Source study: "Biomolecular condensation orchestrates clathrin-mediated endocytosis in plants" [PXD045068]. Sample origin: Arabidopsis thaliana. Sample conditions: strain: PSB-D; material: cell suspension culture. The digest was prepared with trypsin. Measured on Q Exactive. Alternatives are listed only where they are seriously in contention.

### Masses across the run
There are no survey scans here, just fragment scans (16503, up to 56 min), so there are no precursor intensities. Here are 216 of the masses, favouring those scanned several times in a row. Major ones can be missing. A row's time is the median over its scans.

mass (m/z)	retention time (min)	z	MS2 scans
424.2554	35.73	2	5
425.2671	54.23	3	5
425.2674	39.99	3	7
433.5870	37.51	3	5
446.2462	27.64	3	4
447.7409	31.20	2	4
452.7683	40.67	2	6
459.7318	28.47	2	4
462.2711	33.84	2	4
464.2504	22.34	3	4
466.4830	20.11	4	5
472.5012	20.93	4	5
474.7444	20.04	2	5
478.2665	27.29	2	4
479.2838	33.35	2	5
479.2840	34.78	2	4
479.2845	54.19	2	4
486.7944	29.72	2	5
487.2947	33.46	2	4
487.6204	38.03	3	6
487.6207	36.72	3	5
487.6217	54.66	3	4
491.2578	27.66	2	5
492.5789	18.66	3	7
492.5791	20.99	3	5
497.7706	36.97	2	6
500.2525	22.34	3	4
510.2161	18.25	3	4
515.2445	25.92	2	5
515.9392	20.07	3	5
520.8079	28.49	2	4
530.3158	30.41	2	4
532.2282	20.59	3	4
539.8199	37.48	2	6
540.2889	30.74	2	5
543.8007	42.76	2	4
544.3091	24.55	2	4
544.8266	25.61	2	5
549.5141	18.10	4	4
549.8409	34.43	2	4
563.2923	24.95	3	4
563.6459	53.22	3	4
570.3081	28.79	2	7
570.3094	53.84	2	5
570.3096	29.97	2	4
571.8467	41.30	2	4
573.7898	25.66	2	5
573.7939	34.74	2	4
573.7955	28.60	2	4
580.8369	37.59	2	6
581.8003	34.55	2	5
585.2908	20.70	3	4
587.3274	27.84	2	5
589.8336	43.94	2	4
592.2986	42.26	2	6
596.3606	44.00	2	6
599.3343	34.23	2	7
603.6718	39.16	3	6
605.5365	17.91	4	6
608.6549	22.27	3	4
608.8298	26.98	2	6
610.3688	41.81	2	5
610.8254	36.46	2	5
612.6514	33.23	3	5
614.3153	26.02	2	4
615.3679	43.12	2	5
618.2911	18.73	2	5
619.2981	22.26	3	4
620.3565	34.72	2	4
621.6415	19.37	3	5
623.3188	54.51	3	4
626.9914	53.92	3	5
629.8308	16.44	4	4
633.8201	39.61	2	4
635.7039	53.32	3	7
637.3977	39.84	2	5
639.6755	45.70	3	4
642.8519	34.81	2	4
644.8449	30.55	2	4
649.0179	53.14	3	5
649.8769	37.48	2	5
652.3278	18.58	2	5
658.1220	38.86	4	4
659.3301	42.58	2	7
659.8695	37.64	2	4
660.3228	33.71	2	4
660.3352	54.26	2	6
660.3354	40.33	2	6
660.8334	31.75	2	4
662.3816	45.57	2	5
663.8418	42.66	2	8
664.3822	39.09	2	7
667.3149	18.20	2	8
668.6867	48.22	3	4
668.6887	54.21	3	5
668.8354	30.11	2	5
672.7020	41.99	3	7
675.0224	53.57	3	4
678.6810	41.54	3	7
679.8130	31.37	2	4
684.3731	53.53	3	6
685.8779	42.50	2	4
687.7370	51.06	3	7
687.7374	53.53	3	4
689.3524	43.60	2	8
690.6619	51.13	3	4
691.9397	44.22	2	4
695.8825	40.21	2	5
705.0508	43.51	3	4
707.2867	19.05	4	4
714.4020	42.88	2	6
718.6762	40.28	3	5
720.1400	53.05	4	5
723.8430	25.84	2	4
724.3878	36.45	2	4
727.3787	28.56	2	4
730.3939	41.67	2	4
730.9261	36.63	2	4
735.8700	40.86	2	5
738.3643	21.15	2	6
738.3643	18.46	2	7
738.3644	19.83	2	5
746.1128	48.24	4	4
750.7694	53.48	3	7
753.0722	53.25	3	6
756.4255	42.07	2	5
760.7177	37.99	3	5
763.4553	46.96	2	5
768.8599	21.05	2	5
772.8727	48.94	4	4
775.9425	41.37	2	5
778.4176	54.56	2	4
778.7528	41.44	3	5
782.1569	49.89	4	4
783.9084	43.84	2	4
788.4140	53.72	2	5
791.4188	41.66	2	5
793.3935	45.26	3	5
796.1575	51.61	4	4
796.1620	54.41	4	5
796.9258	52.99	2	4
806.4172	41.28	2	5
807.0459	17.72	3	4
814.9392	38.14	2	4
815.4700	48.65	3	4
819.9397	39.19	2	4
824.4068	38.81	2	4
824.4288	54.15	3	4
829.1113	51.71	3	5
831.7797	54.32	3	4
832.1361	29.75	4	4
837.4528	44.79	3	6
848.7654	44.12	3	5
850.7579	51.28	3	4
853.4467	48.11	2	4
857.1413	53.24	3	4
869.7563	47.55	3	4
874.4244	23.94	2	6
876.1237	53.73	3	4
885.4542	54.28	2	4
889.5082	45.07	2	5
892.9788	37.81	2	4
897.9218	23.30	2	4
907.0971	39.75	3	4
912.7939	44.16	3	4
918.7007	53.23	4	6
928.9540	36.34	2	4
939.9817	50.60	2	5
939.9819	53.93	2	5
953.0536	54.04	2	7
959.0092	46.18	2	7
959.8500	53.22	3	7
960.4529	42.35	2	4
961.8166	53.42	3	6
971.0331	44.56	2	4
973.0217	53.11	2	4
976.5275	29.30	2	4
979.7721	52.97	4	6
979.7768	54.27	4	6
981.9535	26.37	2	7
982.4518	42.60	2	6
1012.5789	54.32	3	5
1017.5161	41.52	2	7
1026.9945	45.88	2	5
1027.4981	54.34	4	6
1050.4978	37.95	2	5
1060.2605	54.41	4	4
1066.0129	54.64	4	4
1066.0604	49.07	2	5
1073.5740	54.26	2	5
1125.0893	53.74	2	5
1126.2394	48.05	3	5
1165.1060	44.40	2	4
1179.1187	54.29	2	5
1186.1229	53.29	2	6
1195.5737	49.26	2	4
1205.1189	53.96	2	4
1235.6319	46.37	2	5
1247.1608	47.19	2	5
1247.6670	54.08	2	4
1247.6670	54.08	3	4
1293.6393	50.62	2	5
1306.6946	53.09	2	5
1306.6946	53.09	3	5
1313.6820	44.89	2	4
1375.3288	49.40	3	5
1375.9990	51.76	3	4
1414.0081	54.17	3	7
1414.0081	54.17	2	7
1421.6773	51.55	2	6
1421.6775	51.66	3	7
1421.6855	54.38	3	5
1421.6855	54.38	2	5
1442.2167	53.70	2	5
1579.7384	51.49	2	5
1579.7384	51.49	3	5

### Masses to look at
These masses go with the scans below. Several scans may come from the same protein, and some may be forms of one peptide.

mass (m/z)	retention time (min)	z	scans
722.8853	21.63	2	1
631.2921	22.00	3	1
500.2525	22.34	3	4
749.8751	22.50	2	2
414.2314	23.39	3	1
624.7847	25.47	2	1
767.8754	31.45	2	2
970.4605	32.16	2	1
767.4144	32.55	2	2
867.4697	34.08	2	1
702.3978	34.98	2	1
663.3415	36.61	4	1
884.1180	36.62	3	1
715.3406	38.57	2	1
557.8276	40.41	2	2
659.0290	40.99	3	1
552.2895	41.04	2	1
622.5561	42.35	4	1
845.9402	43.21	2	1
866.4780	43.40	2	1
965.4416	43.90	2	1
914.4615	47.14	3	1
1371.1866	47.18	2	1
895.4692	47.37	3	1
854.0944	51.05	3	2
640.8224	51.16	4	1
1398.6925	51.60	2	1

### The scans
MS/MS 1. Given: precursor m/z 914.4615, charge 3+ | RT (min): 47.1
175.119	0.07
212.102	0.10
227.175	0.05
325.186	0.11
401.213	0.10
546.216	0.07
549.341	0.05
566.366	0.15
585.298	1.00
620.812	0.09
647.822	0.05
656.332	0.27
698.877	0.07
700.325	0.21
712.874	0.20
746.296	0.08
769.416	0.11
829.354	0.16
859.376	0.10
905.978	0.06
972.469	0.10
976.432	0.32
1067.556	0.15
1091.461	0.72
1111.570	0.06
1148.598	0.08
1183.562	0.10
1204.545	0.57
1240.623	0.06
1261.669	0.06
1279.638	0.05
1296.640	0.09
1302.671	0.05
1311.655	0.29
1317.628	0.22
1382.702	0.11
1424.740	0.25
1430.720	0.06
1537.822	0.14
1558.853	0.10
Proposed sequence: KLPNLPGEFDEALLLDFEDPSPER
Certainty: 99%
Peak assignments: 585.298: y5; 1091.461: y9; 1204.545: y10; 976.432: y8; 1311.655: b12; 656.332: b12(2+); 1424.740: b13; 1317.628: y11; 700.325: y6; 712.874: b13(2+); 566.366: b5; 1537.822: b14; 769.416: b14(2+); 325.186: int LPN; 401.213: y3; 212.102: int PN; 620.812: b11(2+); 175.119: y1; 546.216: int PGEFD; 1111.570: b10; 1240.623: b11; 1430.720: y12; 647.822: b12-NH3(2+); 549.341: b5-NH3; 227.175: int LL

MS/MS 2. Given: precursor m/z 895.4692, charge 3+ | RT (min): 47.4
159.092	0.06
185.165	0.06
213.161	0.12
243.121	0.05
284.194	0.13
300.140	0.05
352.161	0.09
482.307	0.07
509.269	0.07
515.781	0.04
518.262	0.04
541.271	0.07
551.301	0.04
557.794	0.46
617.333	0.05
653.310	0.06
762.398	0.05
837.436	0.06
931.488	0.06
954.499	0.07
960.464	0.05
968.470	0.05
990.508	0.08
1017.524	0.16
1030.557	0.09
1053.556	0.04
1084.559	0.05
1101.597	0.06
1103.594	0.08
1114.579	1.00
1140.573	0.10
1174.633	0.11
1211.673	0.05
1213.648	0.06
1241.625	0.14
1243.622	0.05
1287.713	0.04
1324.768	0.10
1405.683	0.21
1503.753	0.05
Proposed sequence: FAGELVNSLVAAGQNVPPELTDLAMK
Certainty: 90%
Peak assignments: 1114.579: y10; 557.794: y10(2+); 1017.524: y9; 213.161: int LV; 1030.557: b10; 509.269: y9(2+); 185.165: int LV-CO; 1213.648: y11; 653.310: int PPELTD; 931.488: b9; 1101.597: b11; 617.333: b6; 1084.559: b11-NH3; 518.262: b5

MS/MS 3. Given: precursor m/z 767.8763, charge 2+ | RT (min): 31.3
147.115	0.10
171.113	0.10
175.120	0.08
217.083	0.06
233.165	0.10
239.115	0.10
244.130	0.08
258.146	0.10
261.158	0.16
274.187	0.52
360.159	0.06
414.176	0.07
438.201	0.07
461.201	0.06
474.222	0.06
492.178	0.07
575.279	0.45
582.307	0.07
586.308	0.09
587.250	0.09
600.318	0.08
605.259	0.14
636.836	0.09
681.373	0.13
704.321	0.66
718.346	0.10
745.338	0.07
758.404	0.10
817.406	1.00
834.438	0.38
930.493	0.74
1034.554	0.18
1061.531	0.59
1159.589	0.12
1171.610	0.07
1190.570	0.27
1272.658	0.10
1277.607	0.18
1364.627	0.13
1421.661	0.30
Proposed sequence: IGSSEMLIEGEDVR
Certainty: 99%
Peak assignments: 817.406: y7; 930.493: y8; 704.321: y6; 1061.531: y9; 274.187: y2; 575.279: y5; 1421.661: y13; 1190.570: y10; 1277.607: y11; 605.259: b6; 1364.627: y12; 171.113: b2; 718.346: b7; 258.146: b3; 587.250: b6-H2O; 175.120: y1; 217.083: int SE; 474.222: b5
Further peaks fit a co-eluting peptide: FITHTVPFSEINK [z=2] - 147.115: y1; 261.158: b2; 600.318: b5; 834.438: y7; 1034.554: y9; 1171.610: y10; 1272.658: b11

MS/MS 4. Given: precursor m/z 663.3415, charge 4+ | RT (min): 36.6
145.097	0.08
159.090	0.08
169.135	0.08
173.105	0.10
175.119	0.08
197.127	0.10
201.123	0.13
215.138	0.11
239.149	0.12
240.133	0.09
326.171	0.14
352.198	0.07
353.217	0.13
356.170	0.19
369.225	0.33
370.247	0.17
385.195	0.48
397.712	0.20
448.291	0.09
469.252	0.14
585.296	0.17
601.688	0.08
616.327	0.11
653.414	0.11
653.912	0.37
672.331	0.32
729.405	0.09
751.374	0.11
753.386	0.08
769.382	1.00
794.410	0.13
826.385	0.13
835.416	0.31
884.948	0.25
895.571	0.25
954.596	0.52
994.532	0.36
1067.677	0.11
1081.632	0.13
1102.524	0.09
Proposed sequence: FAHLFLEEDNKPVEVLPSSEPPR
Certainty: 99%
Peak assignments: 769.382: y7; 385.195: y7(2+); 369.225: y3; 672.331: y6; 835.416: b14(2+); 884.948: b15(2+); 356.170: b3; 585.296: y5; 469.252: b4; 326.171: int PVE; 616.327: b5; 751.374: y7-H2O; 197.127: int PV; 729.405: b6; 1102.524: b9; 169.135: int PV-CO; 175.119: y1; 352.198: y3-NH3

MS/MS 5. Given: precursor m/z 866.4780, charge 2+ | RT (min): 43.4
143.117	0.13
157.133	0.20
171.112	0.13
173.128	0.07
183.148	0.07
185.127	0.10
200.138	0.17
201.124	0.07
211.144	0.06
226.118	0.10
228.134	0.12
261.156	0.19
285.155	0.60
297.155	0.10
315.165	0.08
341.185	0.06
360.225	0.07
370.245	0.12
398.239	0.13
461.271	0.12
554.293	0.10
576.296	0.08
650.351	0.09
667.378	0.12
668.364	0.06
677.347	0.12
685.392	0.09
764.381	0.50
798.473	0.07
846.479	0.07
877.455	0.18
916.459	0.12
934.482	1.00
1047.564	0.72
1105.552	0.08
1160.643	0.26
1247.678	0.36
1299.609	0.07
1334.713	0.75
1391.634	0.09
Proposed sequence: AVNISSLLGISTDTVNK
Certainty: 99%
Peak assignments: 934.482: y9; 1334.713: y13; 1047.564: y10; 285.155: b3; 764.381: y7; 1247.678: y12; 1160.643: y11; 261.156: y2; 877.455: y8; 200.138: int NI-CO; 398.239: b4; 171.112: b2; 143.117: a2; 370.245: a4; 461.271: y4; 228.134: int NI; 667.378: b7-H2O; 677.347: y6; 916.459: y9-H2O; 297.155: int NIS-H2O; 554.293: b6-H2O; 685.392: b7; 576.296: y5; 315.165: int NIS; 201.124: int IS; 798.473: b8; 360.225: y3; 173.128: int IS-CO; 668.364: b7-NH3

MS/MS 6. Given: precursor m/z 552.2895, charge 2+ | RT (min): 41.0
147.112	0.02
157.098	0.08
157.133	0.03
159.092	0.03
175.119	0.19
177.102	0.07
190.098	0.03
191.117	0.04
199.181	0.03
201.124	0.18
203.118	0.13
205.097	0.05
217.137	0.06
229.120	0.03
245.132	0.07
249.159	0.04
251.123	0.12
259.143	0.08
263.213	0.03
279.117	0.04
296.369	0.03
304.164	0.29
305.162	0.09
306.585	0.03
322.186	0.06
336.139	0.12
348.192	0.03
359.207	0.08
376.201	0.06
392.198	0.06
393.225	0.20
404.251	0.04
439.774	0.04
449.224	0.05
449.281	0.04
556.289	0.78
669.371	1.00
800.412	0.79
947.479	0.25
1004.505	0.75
Proposed sequence: VGFMLYAFR
Certainty: 99%
Peak assignments: 669.371: y5; 800.412: y6; 556.289: y4; 1004.505: y8; 304.164: b3; 947.479: y7; 393.225: y3; 175.119: y1; 251.123: int FM-CO; 336.139: int GFM; 305.162: y2-NH3; 157.098: b2; 245.132: int ML; 177.102: int GF-CO; 376.201: y3-NH3; 392.198: y6-NH3(2+); 217.137: int ML-CO; 322.186: y2; 449.224: int GFML; 205.097: int GF; 279.117: int FM; 348.192: int LYA

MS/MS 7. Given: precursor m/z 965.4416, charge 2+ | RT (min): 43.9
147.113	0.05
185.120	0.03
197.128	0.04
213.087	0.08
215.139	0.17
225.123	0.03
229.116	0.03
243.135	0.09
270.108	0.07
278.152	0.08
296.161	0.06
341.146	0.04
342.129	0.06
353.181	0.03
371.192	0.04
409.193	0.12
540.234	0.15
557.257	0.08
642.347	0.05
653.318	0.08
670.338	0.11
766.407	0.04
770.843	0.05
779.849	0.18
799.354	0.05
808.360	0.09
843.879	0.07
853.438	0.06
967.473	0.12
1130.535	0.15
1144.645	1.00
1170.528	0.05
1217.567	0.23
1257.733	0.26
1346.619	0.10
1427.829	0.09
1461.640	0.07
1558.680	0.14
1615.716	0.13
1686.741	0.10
Proposed sequence: EIAGPDESYNSLLMMMK picked at isotope +1
Certainty: 99%
Peak assignments: 1217.567: y10; 779.849: y13(2+); 215.139: a2; 540.234: y4; 1130.535: y9; 1558.680: y13; 1615.716: y14; 409.193: y3; 967.473: y8; 1686.741: y15; 1346.619: y11; 243.135: b2; 808.360: y14(2+); 278.152: y2; 653.318: y5; 213.087: int PD; 557.257: y9-NH3(2+); 270.108: int GPD; 1461.640: y12; 843.879: y15(2+); 853.438: y7; 296.161: b3-H2O; 342.129: int PDE; 147.113: y1; 770.843: y13-H2O(2+); 799.354: b8; 341.146: int AGPD; 766.407: y6; 371.192: b4; 225.123: b2-H2O; 353.181: b4-H2O

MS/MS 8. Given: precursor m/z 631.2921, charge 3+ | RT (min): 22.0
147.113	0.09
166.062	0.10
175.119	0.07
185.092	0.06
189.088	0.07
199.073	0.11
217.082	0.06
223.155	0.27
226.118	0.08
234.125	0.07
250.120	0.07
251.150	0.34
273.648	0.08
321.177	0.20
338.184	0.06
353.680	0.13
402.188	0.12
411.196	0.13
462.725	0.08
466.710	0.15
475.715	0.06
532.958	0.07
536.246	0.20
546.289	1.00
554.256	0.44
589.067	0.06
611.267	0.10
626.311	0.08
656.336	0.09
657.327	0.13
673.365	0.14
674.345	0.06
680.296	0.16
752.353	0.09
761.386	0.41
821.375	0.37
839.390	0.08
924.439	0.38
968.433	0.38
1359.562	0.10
Proposed sequence: HISESPTSEYSQPQSSK
Certainty: 99%
Peak assignments: 546.289: y5; 554.256: b5; 761.386: y7; 924.439: y8; 968.433: b9; 821.375: y15(2+); 251.150: b2; 223.155: a2; 321.177: y3; 536.246: b5-H2O; 411.196: b8-H2O(2+); 657.327: y6-NH3; 199.073: int SE-H2O; 147.113: y1; 752.353: b7; 656.336: y6-H2O; 839.390: b8; 226.118: int QP; 273.648: y5(2+); 462.725: y8(2+); 189.088: int TS; 674.345: y6; 217.082: int SE; 475.715: b9-H2O(2+); 185.092: int SP; 338.184: b3

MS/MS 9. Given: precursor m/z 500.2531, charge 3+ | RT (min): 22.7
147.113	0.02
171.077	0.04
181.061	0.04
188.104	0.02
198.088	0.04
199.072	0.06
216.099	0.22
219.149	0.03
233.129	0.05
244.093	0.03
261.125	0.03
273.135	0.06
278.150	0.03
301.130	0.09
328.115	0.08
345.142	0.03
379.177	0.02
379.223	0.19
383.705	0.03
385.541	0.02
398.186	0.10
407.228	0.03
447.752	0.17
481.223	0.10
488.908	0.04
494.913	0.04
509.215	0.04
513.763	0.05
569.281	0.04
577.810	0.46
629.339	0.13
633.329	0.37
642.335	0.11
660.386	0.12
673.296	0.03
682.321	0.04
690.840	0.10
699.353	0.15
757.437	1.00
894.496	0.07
Proposed sequence: TNEPYHPPRPYK
Certainty: 99%
Peak assignments: 757.437: y6; 577.810: y9(2+); 633.329: y10-H2O(2+); 216.099: b2; 379.223: y6(2+); 447.752: y7(2+); 699.353: y11(2+); 660.386: y5; 642.335: y10(2+); 398.186: int PYH; 690.840: y11-NH3(2+); 301.130: int YH; 328.115: b3-NH3; 894.496: y7; 199.072: b2-NH3; 273.135: int YH-CO; 233.129: int PY-CO; 198.088: b2-H2O; 244.093: int NE; 345.142: b3; 407.228: y3; 261.125: int PY; 385.541: y9(3+); 147.113: y1; 188.104: a2

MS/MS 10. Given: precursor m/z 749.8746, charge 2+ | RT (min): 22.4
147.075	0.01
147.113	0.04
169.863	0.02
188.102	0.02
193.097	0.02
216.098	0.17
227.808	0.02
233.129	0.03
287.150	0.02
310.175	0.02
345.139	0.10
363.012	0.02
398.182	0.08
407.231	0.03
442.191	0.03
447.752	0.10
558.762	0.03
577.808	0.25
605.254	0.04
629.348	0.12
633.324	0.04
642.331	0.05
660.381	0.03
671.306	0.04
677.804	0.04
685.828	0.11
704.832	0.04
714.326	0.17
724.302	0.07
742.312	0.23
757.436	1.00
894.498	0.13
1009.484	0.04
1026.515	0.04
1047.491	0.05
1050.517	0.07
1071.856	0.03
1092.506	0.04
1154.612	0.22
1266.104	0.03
The same neutral mass as scan 9, in a different charge state and at about the same time. Recurring here: that scan's y1, y3, y5, y6, y7, y7(2+), y9(2+) and y10(2+).
Proposed sequence: TNEPYHPPRPYK
Certainty: 99%
Peak assignments: 757.436: y6; 577.808: y9(2+); 742.312: b6; 1154.612: y9; 216.098: b2; 894.498: y7; 447.752: y7(2+); 345.139: b3; 398.182: int PYH; 724.302: b6-H2O; 642.331: y10(2+); 633.324: y10-H2O(2+); 605.254: b5; 1092.506: b9; 147.113: y1; 660.381: y5; 407.231: y3; 442.191: b4; 310.175: y2; 188.102: a2

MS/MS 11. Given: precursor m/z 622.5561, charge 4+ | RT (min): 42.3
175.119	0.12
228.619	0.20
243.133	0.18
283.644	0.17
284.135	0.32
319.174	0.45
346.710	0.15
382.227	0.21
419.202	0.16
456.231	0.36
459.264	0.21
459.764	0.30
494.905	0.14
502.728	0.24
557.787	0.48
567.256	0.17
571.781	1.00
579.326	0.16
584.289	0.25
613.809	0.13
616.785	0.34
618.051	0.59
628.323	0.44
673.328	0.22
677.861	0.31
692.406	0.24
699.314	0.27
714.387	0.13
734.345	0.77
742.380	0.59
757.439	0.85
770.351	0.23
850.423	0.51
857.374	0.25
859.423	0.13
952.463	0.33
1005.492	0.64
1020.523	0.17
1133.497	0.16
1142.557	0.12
Proposed sequence: RFDLSDITGHIVEFSADQHGSR
Certainty: 99%
Peak assignments: 571.781: b10(2+); 734.345: b6; 1005.492: b9; 742.380: b13(2+); 618.051: p-H2O(4+); 850.423: b15-H2O(2+); 319.174: y3; 628.323: b11(2+); 456.231: y4; 616.785: y11(2+); 952.463: b17(2+); 284.135: y5-NH3(2+); 677.861: b12(2+); 699.314: y6; 584.289: y5; 857.374: y8; 502.728: y9(2+); 770.351: y7; 673.328: y12(2+); 228.619: y4(2+); 283.644: y5-H2O(2+); 567.256: y10(2+); 1133.497: y10; 419.202: b3; 494.905: y13(3+); 859.423: b15(2+); 175.119: y1; 1142.557: b10

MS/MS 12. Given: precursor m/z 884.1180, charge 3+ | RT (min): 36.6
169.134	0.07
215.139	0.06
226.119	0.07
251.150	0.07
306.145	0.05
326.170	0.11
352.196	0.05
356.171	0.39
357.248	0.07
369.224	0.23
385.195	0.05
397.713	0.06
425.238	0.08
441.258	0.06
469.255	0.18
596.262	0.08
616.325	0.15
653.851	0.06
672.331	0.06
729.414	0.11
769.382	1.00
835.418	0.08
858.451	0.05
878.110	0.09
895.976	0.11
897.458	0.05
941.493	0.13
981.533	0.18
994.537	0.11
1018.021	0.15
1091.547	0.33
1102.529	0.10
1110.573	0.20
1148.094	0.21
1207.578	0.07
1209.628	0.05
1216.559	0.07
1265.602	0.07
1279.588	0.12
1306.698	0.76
The same neutral mass as scan 4, at another charge and at about the same time. Recurring here: scan 4's b5, b6, b9, b14(2+), y3, y6, y7 and y7(2+).
Proposed sequence: FAHLFLEEDNKPVEVLPSSEPPR
Certainty: 99%
Peak assignments: 769.382: y7; 1306.698: y12; 356.171: b3; 1091.547: y19(2+); 369.224: y3; 1148.094: y20(2+); 1110.573: y10; 981.533: y9; 469.255: b4; 1018.021: y18(2+); 616.325: b5; 941.493: b16(2+); 729.414: b6; 326.170: int PVE; 1102.529: b9; 878.110: p-H2O(3+); 835.418: b14(2+); 425.238: int PVEV; 1216.559: b10; 251.150: int HL; 441.258: a4; 653.851: y12(2+); 672.331: y6; 352.196: y3-NH3; 858.451: b7; 385.195: y7(2+)

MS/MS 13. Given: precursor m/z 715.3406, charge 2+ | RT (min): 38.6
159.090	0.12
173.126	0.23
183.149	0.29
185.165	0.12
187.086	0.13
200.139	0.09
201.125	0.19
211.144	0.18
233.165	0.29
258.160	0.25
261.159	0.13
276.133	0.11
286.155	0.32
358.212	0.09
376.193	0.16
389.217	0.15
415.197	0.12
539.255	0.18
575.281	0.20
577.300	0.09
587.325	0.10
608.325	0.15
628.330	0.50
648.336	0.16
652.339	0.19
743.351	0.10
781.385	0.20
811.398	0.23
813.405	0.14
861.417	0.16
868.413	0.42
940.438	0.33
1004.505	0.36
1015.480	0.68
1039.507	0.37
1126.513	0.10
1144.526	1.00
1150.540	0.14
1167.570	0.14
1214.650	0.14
Proposed sequence: VWEFSELYGSGR
Certainty: 99%
Peak assignments: 1144.526: y10; 1015.480: y9; 868.413: y8; 286.155: b2; 258.160: a2; 781.385: y7; 652.339: y6; 539.255: y5; 376.193: y4; 159.090: imm. W; 415.197: b3; 1126.513: y10-H2O

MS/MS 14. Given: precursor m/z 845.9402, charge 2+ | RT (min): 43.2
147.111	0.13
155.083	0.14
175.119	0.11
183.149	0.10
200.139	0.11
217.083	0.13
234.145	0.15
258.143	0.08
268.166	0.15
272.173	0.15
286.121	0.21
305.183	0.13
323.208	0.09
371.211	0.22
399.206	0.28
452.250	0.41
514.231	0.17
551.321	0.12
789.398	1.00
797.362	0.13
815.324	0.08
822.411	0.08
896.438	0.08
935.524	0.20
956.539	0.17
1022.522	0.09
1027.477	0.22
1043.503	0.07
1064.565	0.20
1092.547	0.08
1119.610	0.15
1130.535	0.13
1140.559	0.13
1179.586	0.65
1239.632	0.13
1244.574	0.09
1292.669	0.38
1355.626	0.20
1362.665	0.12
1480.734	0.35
Proposed sequence: LPGMIDEGDVLVFASK
Certainty: 99%
Peak assignments: 789.398: y15(2+); 1179.586: y11; 452.250: y4; 1292.669: y12; 1480.734: y14; 399.206: b4; 1027.477: b10; 371.211: a4; 286.121: int PGM; 1064.565: y10; 935.524: y9; 514.231: int PGMID; 234.145: y2; 268.166: b3; 155.083: int PG; 1239.632: b12; 147.111: y1; 305.183: y3; 1140.559: b11; 551.321: y5; 183.149: a2

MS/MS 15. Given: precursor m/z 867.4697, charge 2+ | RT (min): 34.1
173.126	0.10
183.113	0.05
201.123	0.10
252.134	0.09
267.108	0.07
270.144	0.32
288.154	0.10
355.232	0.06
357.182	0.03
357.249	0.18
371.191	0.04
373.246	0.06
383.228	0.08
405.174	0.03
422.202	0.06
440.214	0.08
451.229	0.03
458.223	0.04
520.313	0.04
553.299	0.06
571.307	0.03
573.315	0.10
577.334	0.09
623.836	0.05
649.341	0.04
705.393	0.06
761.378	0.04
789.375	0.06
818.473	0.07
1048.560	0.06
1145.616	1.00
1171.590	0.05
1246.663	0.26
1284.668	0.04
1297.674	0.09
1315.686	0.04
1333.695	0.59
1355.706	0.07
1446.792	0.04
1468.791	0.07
Proposed sequence: LSSISTPTEIQGYPIK
Certainty: 99%
Peak assignments: 1145.616: y10; 1333.695: y12; 270.144: b3-H2O; 1246.663: y11; 357.249: y3; 288.154: b3; 573.315: y10(2+); 173.126: a2; 201.123: b2; 577.334: y5; 383.228: b4-H2O; 818.473: y7; 1048.560: y9; 705.393: y6; 183.113: b2-H2O; 623.836: y11(2+); 1446.792: y13; 371.191: int EIQ; 1315.686: y12-H2O; 520.313: y4; 571.307: b6-H2O

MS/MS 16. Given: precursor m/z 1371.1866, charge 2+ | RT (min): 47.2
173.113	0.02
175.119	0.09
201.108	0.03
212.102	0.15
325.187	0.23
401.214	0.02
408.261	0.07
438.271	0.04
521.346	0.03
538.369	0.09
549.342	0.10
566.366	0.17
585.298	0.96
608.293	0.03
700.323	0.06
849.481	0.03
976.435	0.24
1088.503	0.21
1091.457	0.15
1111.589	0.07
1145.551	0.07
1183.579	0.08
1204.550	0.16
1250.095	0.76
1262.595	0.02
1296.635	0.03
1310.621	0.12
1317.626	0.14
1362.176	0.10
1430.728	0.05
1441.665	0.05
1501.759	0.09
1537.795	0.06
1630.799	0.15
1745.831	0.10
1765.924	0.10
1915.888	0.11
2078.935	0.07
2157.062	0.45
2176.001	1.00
Same neutral mass as scan 1, at another charge and at about the same time. Recurring here: that scan's y3, y5, y6, y8, y9, y10, y11 and y12.
Proposed sequence: KLPNLPGEFDEALLLDFEDPSPER
Certainty: 99%
Peak assignments: 2176.001: y19; 585.298: y5; 2157.062: b19; 976.435: y8; 325.187: int LPN; 1088.503: y19(2+); 566.366: b5; 1204.550: y10; 1091.457: y9; 212.102: int PN; 1630.799: y14; 1317.626: y11; 549.342: b5-NH3; 1765.924: b16; 1362.176: p-H2O(2+); 1745.831: y15; 1501.759: y13; 538.369: a5; 175.119: y1; 2078.935: y18; 1111.589: b10; 700.323: y6; 1430.728: y12; 438.271: int LPNL; 849.481: b8; 401.214: y3

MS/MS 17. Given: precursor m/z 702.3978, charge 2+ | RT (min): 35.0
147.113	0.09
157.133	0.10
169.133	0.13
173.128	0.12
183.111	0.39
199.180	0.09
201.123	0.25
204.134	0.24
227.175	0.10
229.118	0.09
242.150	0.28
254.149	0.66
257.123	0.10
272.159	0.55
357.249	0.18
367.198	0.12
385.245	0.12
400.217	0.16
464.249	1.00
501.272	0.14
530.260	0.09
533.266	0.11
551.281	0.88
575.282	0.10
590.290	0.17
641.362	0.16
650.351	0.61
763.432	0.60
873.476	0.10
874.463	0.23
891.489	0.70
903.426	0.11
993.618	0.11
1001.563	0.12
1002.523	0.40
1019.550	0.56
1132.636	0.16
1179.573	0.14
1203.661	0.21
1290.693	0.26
Proposed sequence: ISALQQIVSPYGK
Certainty: 95%
Peak assignments: 464.249: y4; 551.281: y5; 891.489: y8; 254.149: b3-H2O; 650.351: y6; 763.432: y7; 1019.550: y9; 272.159: b3; 1002.523: y9-NH3; 183.111: b2-H2O; 242.150: int LQ; 1290.693: y12; 201.123: b2; 204.134: y2; 874.463: y8-NH3; 1203.661: y11; 357.249: a4; 400.217: int SALQ; 1132.636: y10; 641.362: b6; 501.272: y9-H2O(2+); 367.198: y3; 385.245: b4; 173.128: a2; 533.266: y5-H2O; 873.476: y8-H2O; 257.123: int QQ; 147.113: y1

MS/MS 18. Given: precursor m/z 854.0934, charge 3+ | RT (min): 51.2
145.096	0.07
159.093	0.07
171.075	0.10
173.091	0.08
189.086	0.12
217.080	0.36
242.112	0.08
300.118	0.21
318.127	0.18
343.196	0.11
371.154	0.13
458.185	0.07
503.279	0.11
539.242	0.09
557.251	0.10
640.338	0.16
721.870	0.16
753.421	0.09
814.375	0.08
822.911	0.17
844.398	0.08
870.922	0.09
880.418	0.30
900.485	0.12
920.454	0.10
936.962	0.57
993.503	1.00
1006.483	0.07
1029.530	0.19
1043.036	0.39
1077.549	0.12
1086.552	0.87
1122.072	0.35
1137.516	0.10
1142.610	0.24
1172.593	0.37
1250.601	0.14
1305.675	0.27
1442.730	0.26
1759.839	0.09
Proposed sequence: TDTASVLLDAMHYIEFLHEQVK
Certainty: 99%
Peak assignments: 993.503: y16(2+); 1086.552: y18(2+); 936.962: y15(2+); 1043.036: y17(2+); 1172.593: y20(2+); 217.080: b2; 1122.072: y19(2+); 880.418: y14(2+); 1305.675: y10; 1442.730: y11; 1142.610: y9; 300.118: b3-H2O; 1029.530: y8; 318.127: b3; 822.911: y13(2+); 640.338: y5; 721.870: y11(2+); 371.154: b4-H2O; 189.086: a2; 900.485: y7; 1077.549: y18-H2O(2+); 503.279: y4; 557.251: b6-H2O; 753.421: y6; 1759.839: y14; 173.091: int TA; 145.096: int TA-CO; 458.185: b5-H2O

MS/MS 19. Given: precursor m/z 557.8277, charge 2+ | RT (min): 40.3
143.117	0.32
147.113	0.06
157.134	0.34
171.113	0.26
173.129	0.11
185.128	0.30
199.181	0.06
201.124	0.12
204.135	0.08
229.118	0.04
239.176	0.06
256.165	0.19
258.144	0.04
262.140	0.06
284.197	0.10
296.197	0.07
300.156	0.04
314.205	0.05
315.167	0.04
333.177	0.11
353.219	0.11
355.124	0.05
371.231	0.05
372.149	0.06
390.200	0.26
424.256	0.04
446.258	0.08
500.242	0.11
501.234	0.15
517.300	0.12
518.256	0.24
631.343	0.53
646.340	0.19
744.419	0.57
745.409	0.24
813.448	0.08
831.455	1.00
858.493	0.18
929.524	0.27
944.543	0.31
Proposed sequence: GLLSLLQGADK
Certainty: 99%
Peak assignments: 831.455: y8; 744.419: y7; 631.343: y6; 143.117: a2; 944.543: y9; 171.113: b2; 390.200: y4; 518.256: y5; 501.234: y5-NH3; 201.124: int LS; 353.219: b4-H2O; 500.242: y5-H2O; 333.177: y3; 173.129: int LS-CO; 284.197: b3; 813.448: y8-H2O; 296.197: int LLS-H2O; 147.113: y1; 372.149: int QGAD; 262.140: y2; 371.231: b4; 314.205: int LLS; 315.167: y3-H2O

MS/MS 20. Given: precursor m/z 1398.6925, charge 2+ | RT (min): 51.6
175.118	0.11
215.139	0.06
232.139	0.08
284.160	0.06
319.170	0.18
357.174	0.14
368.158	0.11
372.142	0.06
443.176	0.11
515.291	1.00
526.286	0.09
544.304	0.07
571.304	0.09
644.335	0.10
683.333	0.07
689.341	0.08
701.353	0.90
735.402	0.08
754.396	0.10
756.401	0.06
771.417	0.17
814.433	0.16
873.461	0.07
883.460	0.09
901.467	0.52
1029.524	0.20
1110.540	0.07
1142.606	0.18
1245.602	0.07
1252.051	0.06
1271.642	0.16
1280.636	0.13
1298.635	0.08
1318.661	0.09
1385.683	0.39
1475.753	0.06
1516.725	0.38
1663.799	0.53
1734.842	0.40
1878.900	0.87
Proposed sequence: SLTLENLFGSAFMNELQSIGEPVSGR
Certainty: 99%
Peak assignments: 515.291: y5; 701.353: y7; 1878.900: y18; 1663.799: y15; 901.467: y9; 1734.842: y16; 1385.683: y13; 1516.725: y14; 1029.524: y10; 319.170: y3; 1142.606: y11; 771.417: b7; 1271.642: y12; 814.433: y8; 357.174: int LEN; 1280.636: b12; 175.118: y1; 644.335: y6; 754.396: b7-NH3; 883.460: y9-H2O; 526.286: b5-H2O; 1298.635: y24(2+); 232.139: y2; 544.304: b5; 683.333: y7-H2O; 215.139: int LT; 284.160: b3-H2O

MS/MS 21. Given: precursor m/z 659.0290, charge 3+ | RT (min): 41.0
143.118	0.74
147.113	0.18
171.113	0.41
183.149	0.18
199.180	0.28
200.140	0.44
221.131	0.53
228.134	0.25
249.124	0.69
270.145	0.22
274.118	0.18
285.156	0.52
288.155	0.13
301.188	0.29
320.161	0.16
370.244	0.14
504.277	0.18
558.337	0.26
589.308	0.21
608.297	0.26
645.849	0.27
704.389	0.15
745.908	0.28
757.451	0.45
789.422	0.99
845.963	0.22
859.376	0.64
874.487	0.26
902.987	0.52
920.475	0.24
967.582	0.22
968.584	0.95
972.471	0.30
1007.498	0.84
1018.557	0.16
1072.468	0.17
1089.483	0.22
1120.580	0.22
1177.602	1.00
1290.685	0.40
Compared with scan 5, the neutral mass is about 243.12 Da heavier. Shared peaks include scan 5's b2 and b3. Moved by the same mass: scan 5's y2 to 504.277 (y4 here), y4 to 704.389 (y6 here), y6 to 920.475 (y8 here), y7 to 1007.498 (y9 here), y8 to 1120.580 (y10 here).
Proposed sequence: AVNISSLLGISTDTVNKDK
Certainty: 99%
Peak assignments: 1177.602: y11; 789.422: y15(2+); 968.584: b10; 1007.498: y9; 143.118: a2; 285.156: b3; 902.987: y17(2+); 200.140: int NI-CO; 171.113: b2; 1290.685: y12; 745.908: y14(2+); 645.849: y12(2+); 228.134: int NI; 920.475: y8; 845.963: y16(2+); 270.145: int ISS-H2O; 1120.580: y10; 589.308: y11(2+); 504.277: y4; 147.113: y1; 704.389: y6; 288.155: int ISS

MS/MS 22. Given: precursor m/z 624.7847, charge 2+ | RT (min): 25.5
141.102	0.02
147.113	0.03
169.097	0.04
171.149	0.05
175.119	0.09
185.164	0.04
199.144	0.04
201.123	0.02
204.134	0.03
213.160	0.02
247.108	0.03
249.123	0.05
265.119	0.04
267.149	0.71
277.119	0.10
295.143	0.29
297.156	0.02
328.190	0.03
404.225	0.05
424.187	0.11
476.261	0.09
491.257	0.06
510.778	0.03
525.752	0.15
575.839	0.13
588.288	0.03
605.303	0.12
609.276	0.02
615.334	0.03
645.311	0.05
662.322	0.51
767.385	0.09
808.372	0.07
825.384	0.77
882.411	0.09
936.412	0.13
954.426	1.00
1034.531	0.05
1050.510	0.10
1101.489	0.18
Proposed sequence: FFEYGNSTQR
Certainty: 99%
Peak assignments: 954.426: y8; 825.384: y7; 267.149: a2; 662.322: y6; 295.143: b2; 1101.489: y9; 936.412: y8-H2O; 605.303: y5; 424.187: b3; 277.119: int FE; 175.119: y1; 491.257: y4; 249.123: int FE-CO; 404.225: y3
Further peaks fit a co-eluting peptide: AGAPADYQPGFR [z=2] - 297.156: b4; 476.261: y4; 767.385: y6; 882.411: y7

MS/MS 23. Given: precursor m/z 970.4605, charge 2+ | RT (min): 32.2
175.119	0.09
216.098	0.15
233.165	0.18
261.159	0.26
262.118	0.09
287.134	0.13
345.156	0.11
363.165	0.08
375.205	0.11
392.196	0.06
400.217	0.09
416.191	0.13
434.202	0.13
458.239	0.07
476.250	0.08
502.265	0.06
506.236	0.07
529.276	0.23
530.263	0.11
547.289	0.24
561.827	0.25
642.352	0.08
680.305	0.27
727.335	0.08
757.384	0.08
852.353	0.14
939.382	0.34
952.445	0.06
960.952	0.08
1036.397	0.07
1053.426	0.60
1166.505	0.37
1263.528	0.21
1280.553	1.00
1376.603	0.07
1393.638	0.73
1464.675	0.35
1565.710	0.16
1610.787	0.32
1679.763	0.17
Proposed sequence: IFNTAINLNSGDSSNMNK
Certainty: 99%
Peak assignments: 1280.553: y12; 1393.638: y13; 1053.426: y10; 1166.505: y11; 1464.675: y14; 939.382: y9; 680.305: y6; 261.159: b2; 547.289: b5; 529.276: b5-H2O; 1263.528: y12-NH3; 233.165: a2; 1679.763: b16; 1565.710: y15; 216.098: int NT; 852.353: y8; 287.134: int NTA; 434.202: int FNTA; 530.263: b5-NH3; 345.156: int FNT-H2O; 375.205: b3; 262.118: int FN; 400.217: int NTAI; 476.250: b4; 363.165: int FNT; 642.352: b6-H2O; 757.384: b7-NH3; 458.239: b4-H2O; 506.236: y4; 1376.603: y13-NH3; 1036.397: y10-NH3; 392.196: y3

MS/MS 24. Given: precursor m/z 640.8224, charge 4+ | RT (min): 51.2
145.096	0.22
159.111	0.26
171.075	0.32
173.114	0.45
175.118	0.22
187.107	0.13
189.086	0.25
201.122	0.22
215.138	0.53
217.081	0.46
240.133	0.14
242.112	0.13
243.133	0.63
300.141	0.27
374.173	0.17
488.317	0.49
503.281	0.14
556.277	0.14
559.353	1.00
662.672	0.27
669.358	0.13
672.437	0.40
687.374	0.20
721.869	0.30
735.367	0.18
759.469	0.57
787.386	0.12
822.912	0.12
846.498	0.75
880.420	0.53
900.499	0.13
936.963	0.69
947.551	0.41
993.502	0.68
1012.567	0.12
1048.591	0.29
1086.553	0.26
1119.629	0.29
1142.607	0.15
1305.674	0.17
Same neutral mass as scan 18, in a different charge state and at about the same time. Shared peaks include scan 18's y9, y10, y11(2+), y13(2+), y14(2+), y15(2+), y16(2+) and y18(2+).
Proposed sequence: TDTASVLLDAMHYIEFLHEQVK
Certainty: 99%
Peak assignments: 936.963: y15(2+); 993.502: y16(2+); 880.420: y14(2+); 217.081: b2; 721.869: y11(2+); 662.672: y16(3+); 1086.553: y18(2+); 189.086: a2; 1305.674: y10; 1142.607: y9; 503.281: y4; 900.499: y7; 822.912: y13(2+); 787.386: y12(2+)

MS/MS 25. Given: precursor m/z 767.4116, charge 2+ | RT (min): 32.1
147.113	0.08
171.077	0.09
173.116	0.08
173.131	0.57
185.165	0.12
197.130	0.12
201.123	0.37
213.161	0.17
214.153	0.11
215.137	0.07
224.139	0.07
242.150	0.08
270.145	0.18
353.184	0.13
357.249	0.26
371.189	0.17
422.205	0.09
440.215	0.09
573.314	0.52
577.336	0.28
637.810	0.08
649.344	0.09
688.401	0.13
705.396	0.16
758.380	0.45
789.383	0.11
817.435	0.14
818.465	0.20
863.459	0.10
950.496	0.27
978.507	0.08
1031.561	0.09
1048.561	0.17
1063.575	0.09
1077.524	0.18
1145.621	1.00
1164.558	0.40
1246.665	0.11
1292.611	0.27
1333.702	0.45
Relative to scan 15, the neutral mass is about 200.12 Da lighter. Shared peaks include scan 15's y5, y6, y7, y9, y10, y10(2+), y11 and y12.
Proposed sequence: SISTPTEIQGYPIK
Certainty: 99%
Peak assignments: 1145.621: y10; 173.131: a2; 573.314: y10(2+); 1333.702: y12; 201.123: b2; 577.336: y5; 357.249: y3; 818.465: y7; 270.145: b3-H2O; 1048.561: y9; 371.189: b4-H2O; 705.396: y6; 1246.665: y11; 214.153: int IQ-CO; 242.150: int IQ; 147.113: y1

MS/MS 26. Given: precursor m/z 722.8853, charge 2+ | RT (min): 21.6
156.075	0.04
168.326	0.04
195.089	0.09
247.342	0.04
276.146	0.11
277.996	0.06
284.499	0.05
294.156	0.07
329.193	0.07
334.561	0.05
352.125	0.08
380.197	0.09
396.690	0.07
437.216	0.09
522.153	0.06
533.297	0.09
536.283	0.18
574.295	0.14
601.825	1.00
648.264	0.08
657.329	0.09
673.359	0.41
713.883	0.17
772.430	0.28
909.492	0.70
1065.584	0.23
Proposed sequence: LEHGVHVVSGTPGR
Certainty: 99%
Peak assignments: 601.825: y12(2+); 909.492: y9; 673.359: y7; 772.430: y8; 1065.584: y11; 536.283: b5; 713.883: p-H2O(2+); 574.295: y6; 380.197: b3; 533.297: y11(2+); 195.089: int HG; 437.216: b4; 329.193: y3; 294.156: int HGV

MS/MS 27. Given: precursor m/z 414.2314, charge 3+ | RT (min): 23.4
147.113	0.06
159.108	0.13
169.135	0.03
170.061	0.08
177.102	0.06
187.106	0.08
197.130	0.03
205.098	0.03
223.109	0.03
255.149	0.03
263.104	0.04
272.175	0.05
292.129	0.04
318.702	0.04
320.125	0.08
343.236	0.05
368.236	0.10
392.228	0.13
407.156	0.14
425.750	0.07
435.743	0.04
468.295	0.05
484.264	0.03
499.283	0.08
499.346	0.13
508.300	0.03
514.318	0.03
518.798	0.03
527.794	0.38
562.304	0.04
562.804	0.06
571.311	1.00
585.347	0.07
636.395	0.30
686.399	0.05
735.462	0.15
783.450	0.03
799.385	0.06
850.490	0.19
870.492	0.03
Proposed sequence: VSGFDVHRPVK
Certainty: 99%
Peak assignments: 571.311: y10(2+); 527.794: y9(2+); 636.395: y5; 850.490: y7; 735.462: y6; 407.156: int SGFD; 368.236: y6(2+); 320.125: int GFD; 187.106: b2; 499.283: y8(2+); 425.750: y7(2+); 147.113: y1; 177.102: int GF-CO; 343.236: y3; 318.702: y5(2+); 292.129: int SGF; 263.104: int FD; 562.304: y10-H2O(2+); 197.130: int PV; 205.098: int GF; 169.135: int PV-CO

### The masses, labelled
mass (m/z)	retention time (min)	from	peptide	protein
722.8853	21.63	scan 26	LEHGVHVVSGTPGR	EIF4A3
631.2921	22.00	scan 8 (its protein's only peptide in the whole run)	HISESPTSEYSQPQSSK	Uncharacterized protein (A0A384KC45) (rests on one peptide)
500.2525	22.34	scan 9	TNEPYHPPRPYK	CBE1
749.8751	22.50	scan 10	TNEPYHPPRPYK	CBE1
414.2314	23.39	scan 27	VSGFDVHRPVK	RH24
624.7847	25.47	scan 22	FFEYGNSTQR	APUM6
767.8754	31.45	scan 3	IGSSEMLIEGEDVR	CBE1
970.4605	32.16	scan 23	IFNTAINLNSGDSSNMNK	CBE1
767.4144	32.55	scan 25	SISTPTEIQGYPIK	CBE1
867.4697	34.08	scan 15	LSSISTPTEIQGYPIK	CBE1
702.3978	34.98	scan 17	ISALQQIVSPYGK	BHLH153 (or a close relative)
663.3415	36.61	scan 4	FAHLFLEEDNKPVEVLPSSEPPR	CBE1
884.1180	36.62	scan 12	FAHLFLEEDNKPVEVLPSSEPPR	CBE1
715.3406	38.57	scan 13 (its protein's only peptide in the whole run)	VWEFSELYGSGR	IP5P15 (rests on one peptide)
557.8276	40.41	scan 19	GLLSLLQGADK	CBE1
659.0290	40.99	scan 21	AVNISSLLGISTDTVNKDK	CBE1
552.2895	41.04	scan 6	VGFMLYAFR	APUM6
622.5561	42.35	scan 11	RFDLSDITGHIVEFSADQHGSR	APUM6
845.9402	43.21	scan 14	LPGMIDEGDVLVFASK	RH24
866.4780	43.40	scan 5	AVNISSLLGISTDTVNK	CBE1
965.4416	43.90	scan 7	EIAGPDESYNSLLMMMK picked at isotope +1	APUM6
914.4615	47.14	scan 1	KLPNLPGEFDEALLLDFEDPSPER	CBE1
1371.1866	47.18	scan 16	KLPNLPGEFDEALLLDFEDPSPER	CBE1
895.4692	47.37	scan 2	FAGELVNSLVAAGQNVPPELTDLAMK	RH24
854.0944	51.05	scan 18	TDTASVLLDAMHYIEFLHEQVK	BHLH153
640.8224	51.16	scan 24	TDTASVLLDAMHYIEFLHEQVK	BHLH153
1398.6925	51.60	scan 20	SLTLENLFGSAFMNELQSIGEPVSGR	CBE1

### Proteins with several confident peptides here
- Scans 1, 3, 4, 5, 9, 10, 12, 15, 16, 19, 20, 21, 23 and 25: 11 peptides of Chorismate synthase (CBE1, Q56YR0). These scans cover residues 46-69, 182-193, 358-371, 381-399, 404-419, 445-462, 483-516 and 664-689 of its 991 residues.
- Scans 2, 14 and 27: 3 peptides of DEAD-box ATP-dependent RNA helicase 24 (RH24, O22907). These scans cover residues 218-228, 467-482 and 585-610 of its 760 residues.
- Scans 6, 7, 11 and 22: 4 peptides of Pumilio homolog 6, chloroplastic (APUM6, Q9C5E7). These scans cover residues 527-548, 589-598, 670-678 and 785-801 of its 861 residues.
- Scans 17, 18 and 24: 2 peptides of Transcription factor bHLH153 (BHLH153, Q7XJU2). These scans cover residues 47-81 of its 149 residues. 1 of the peptides could also come from a close relative.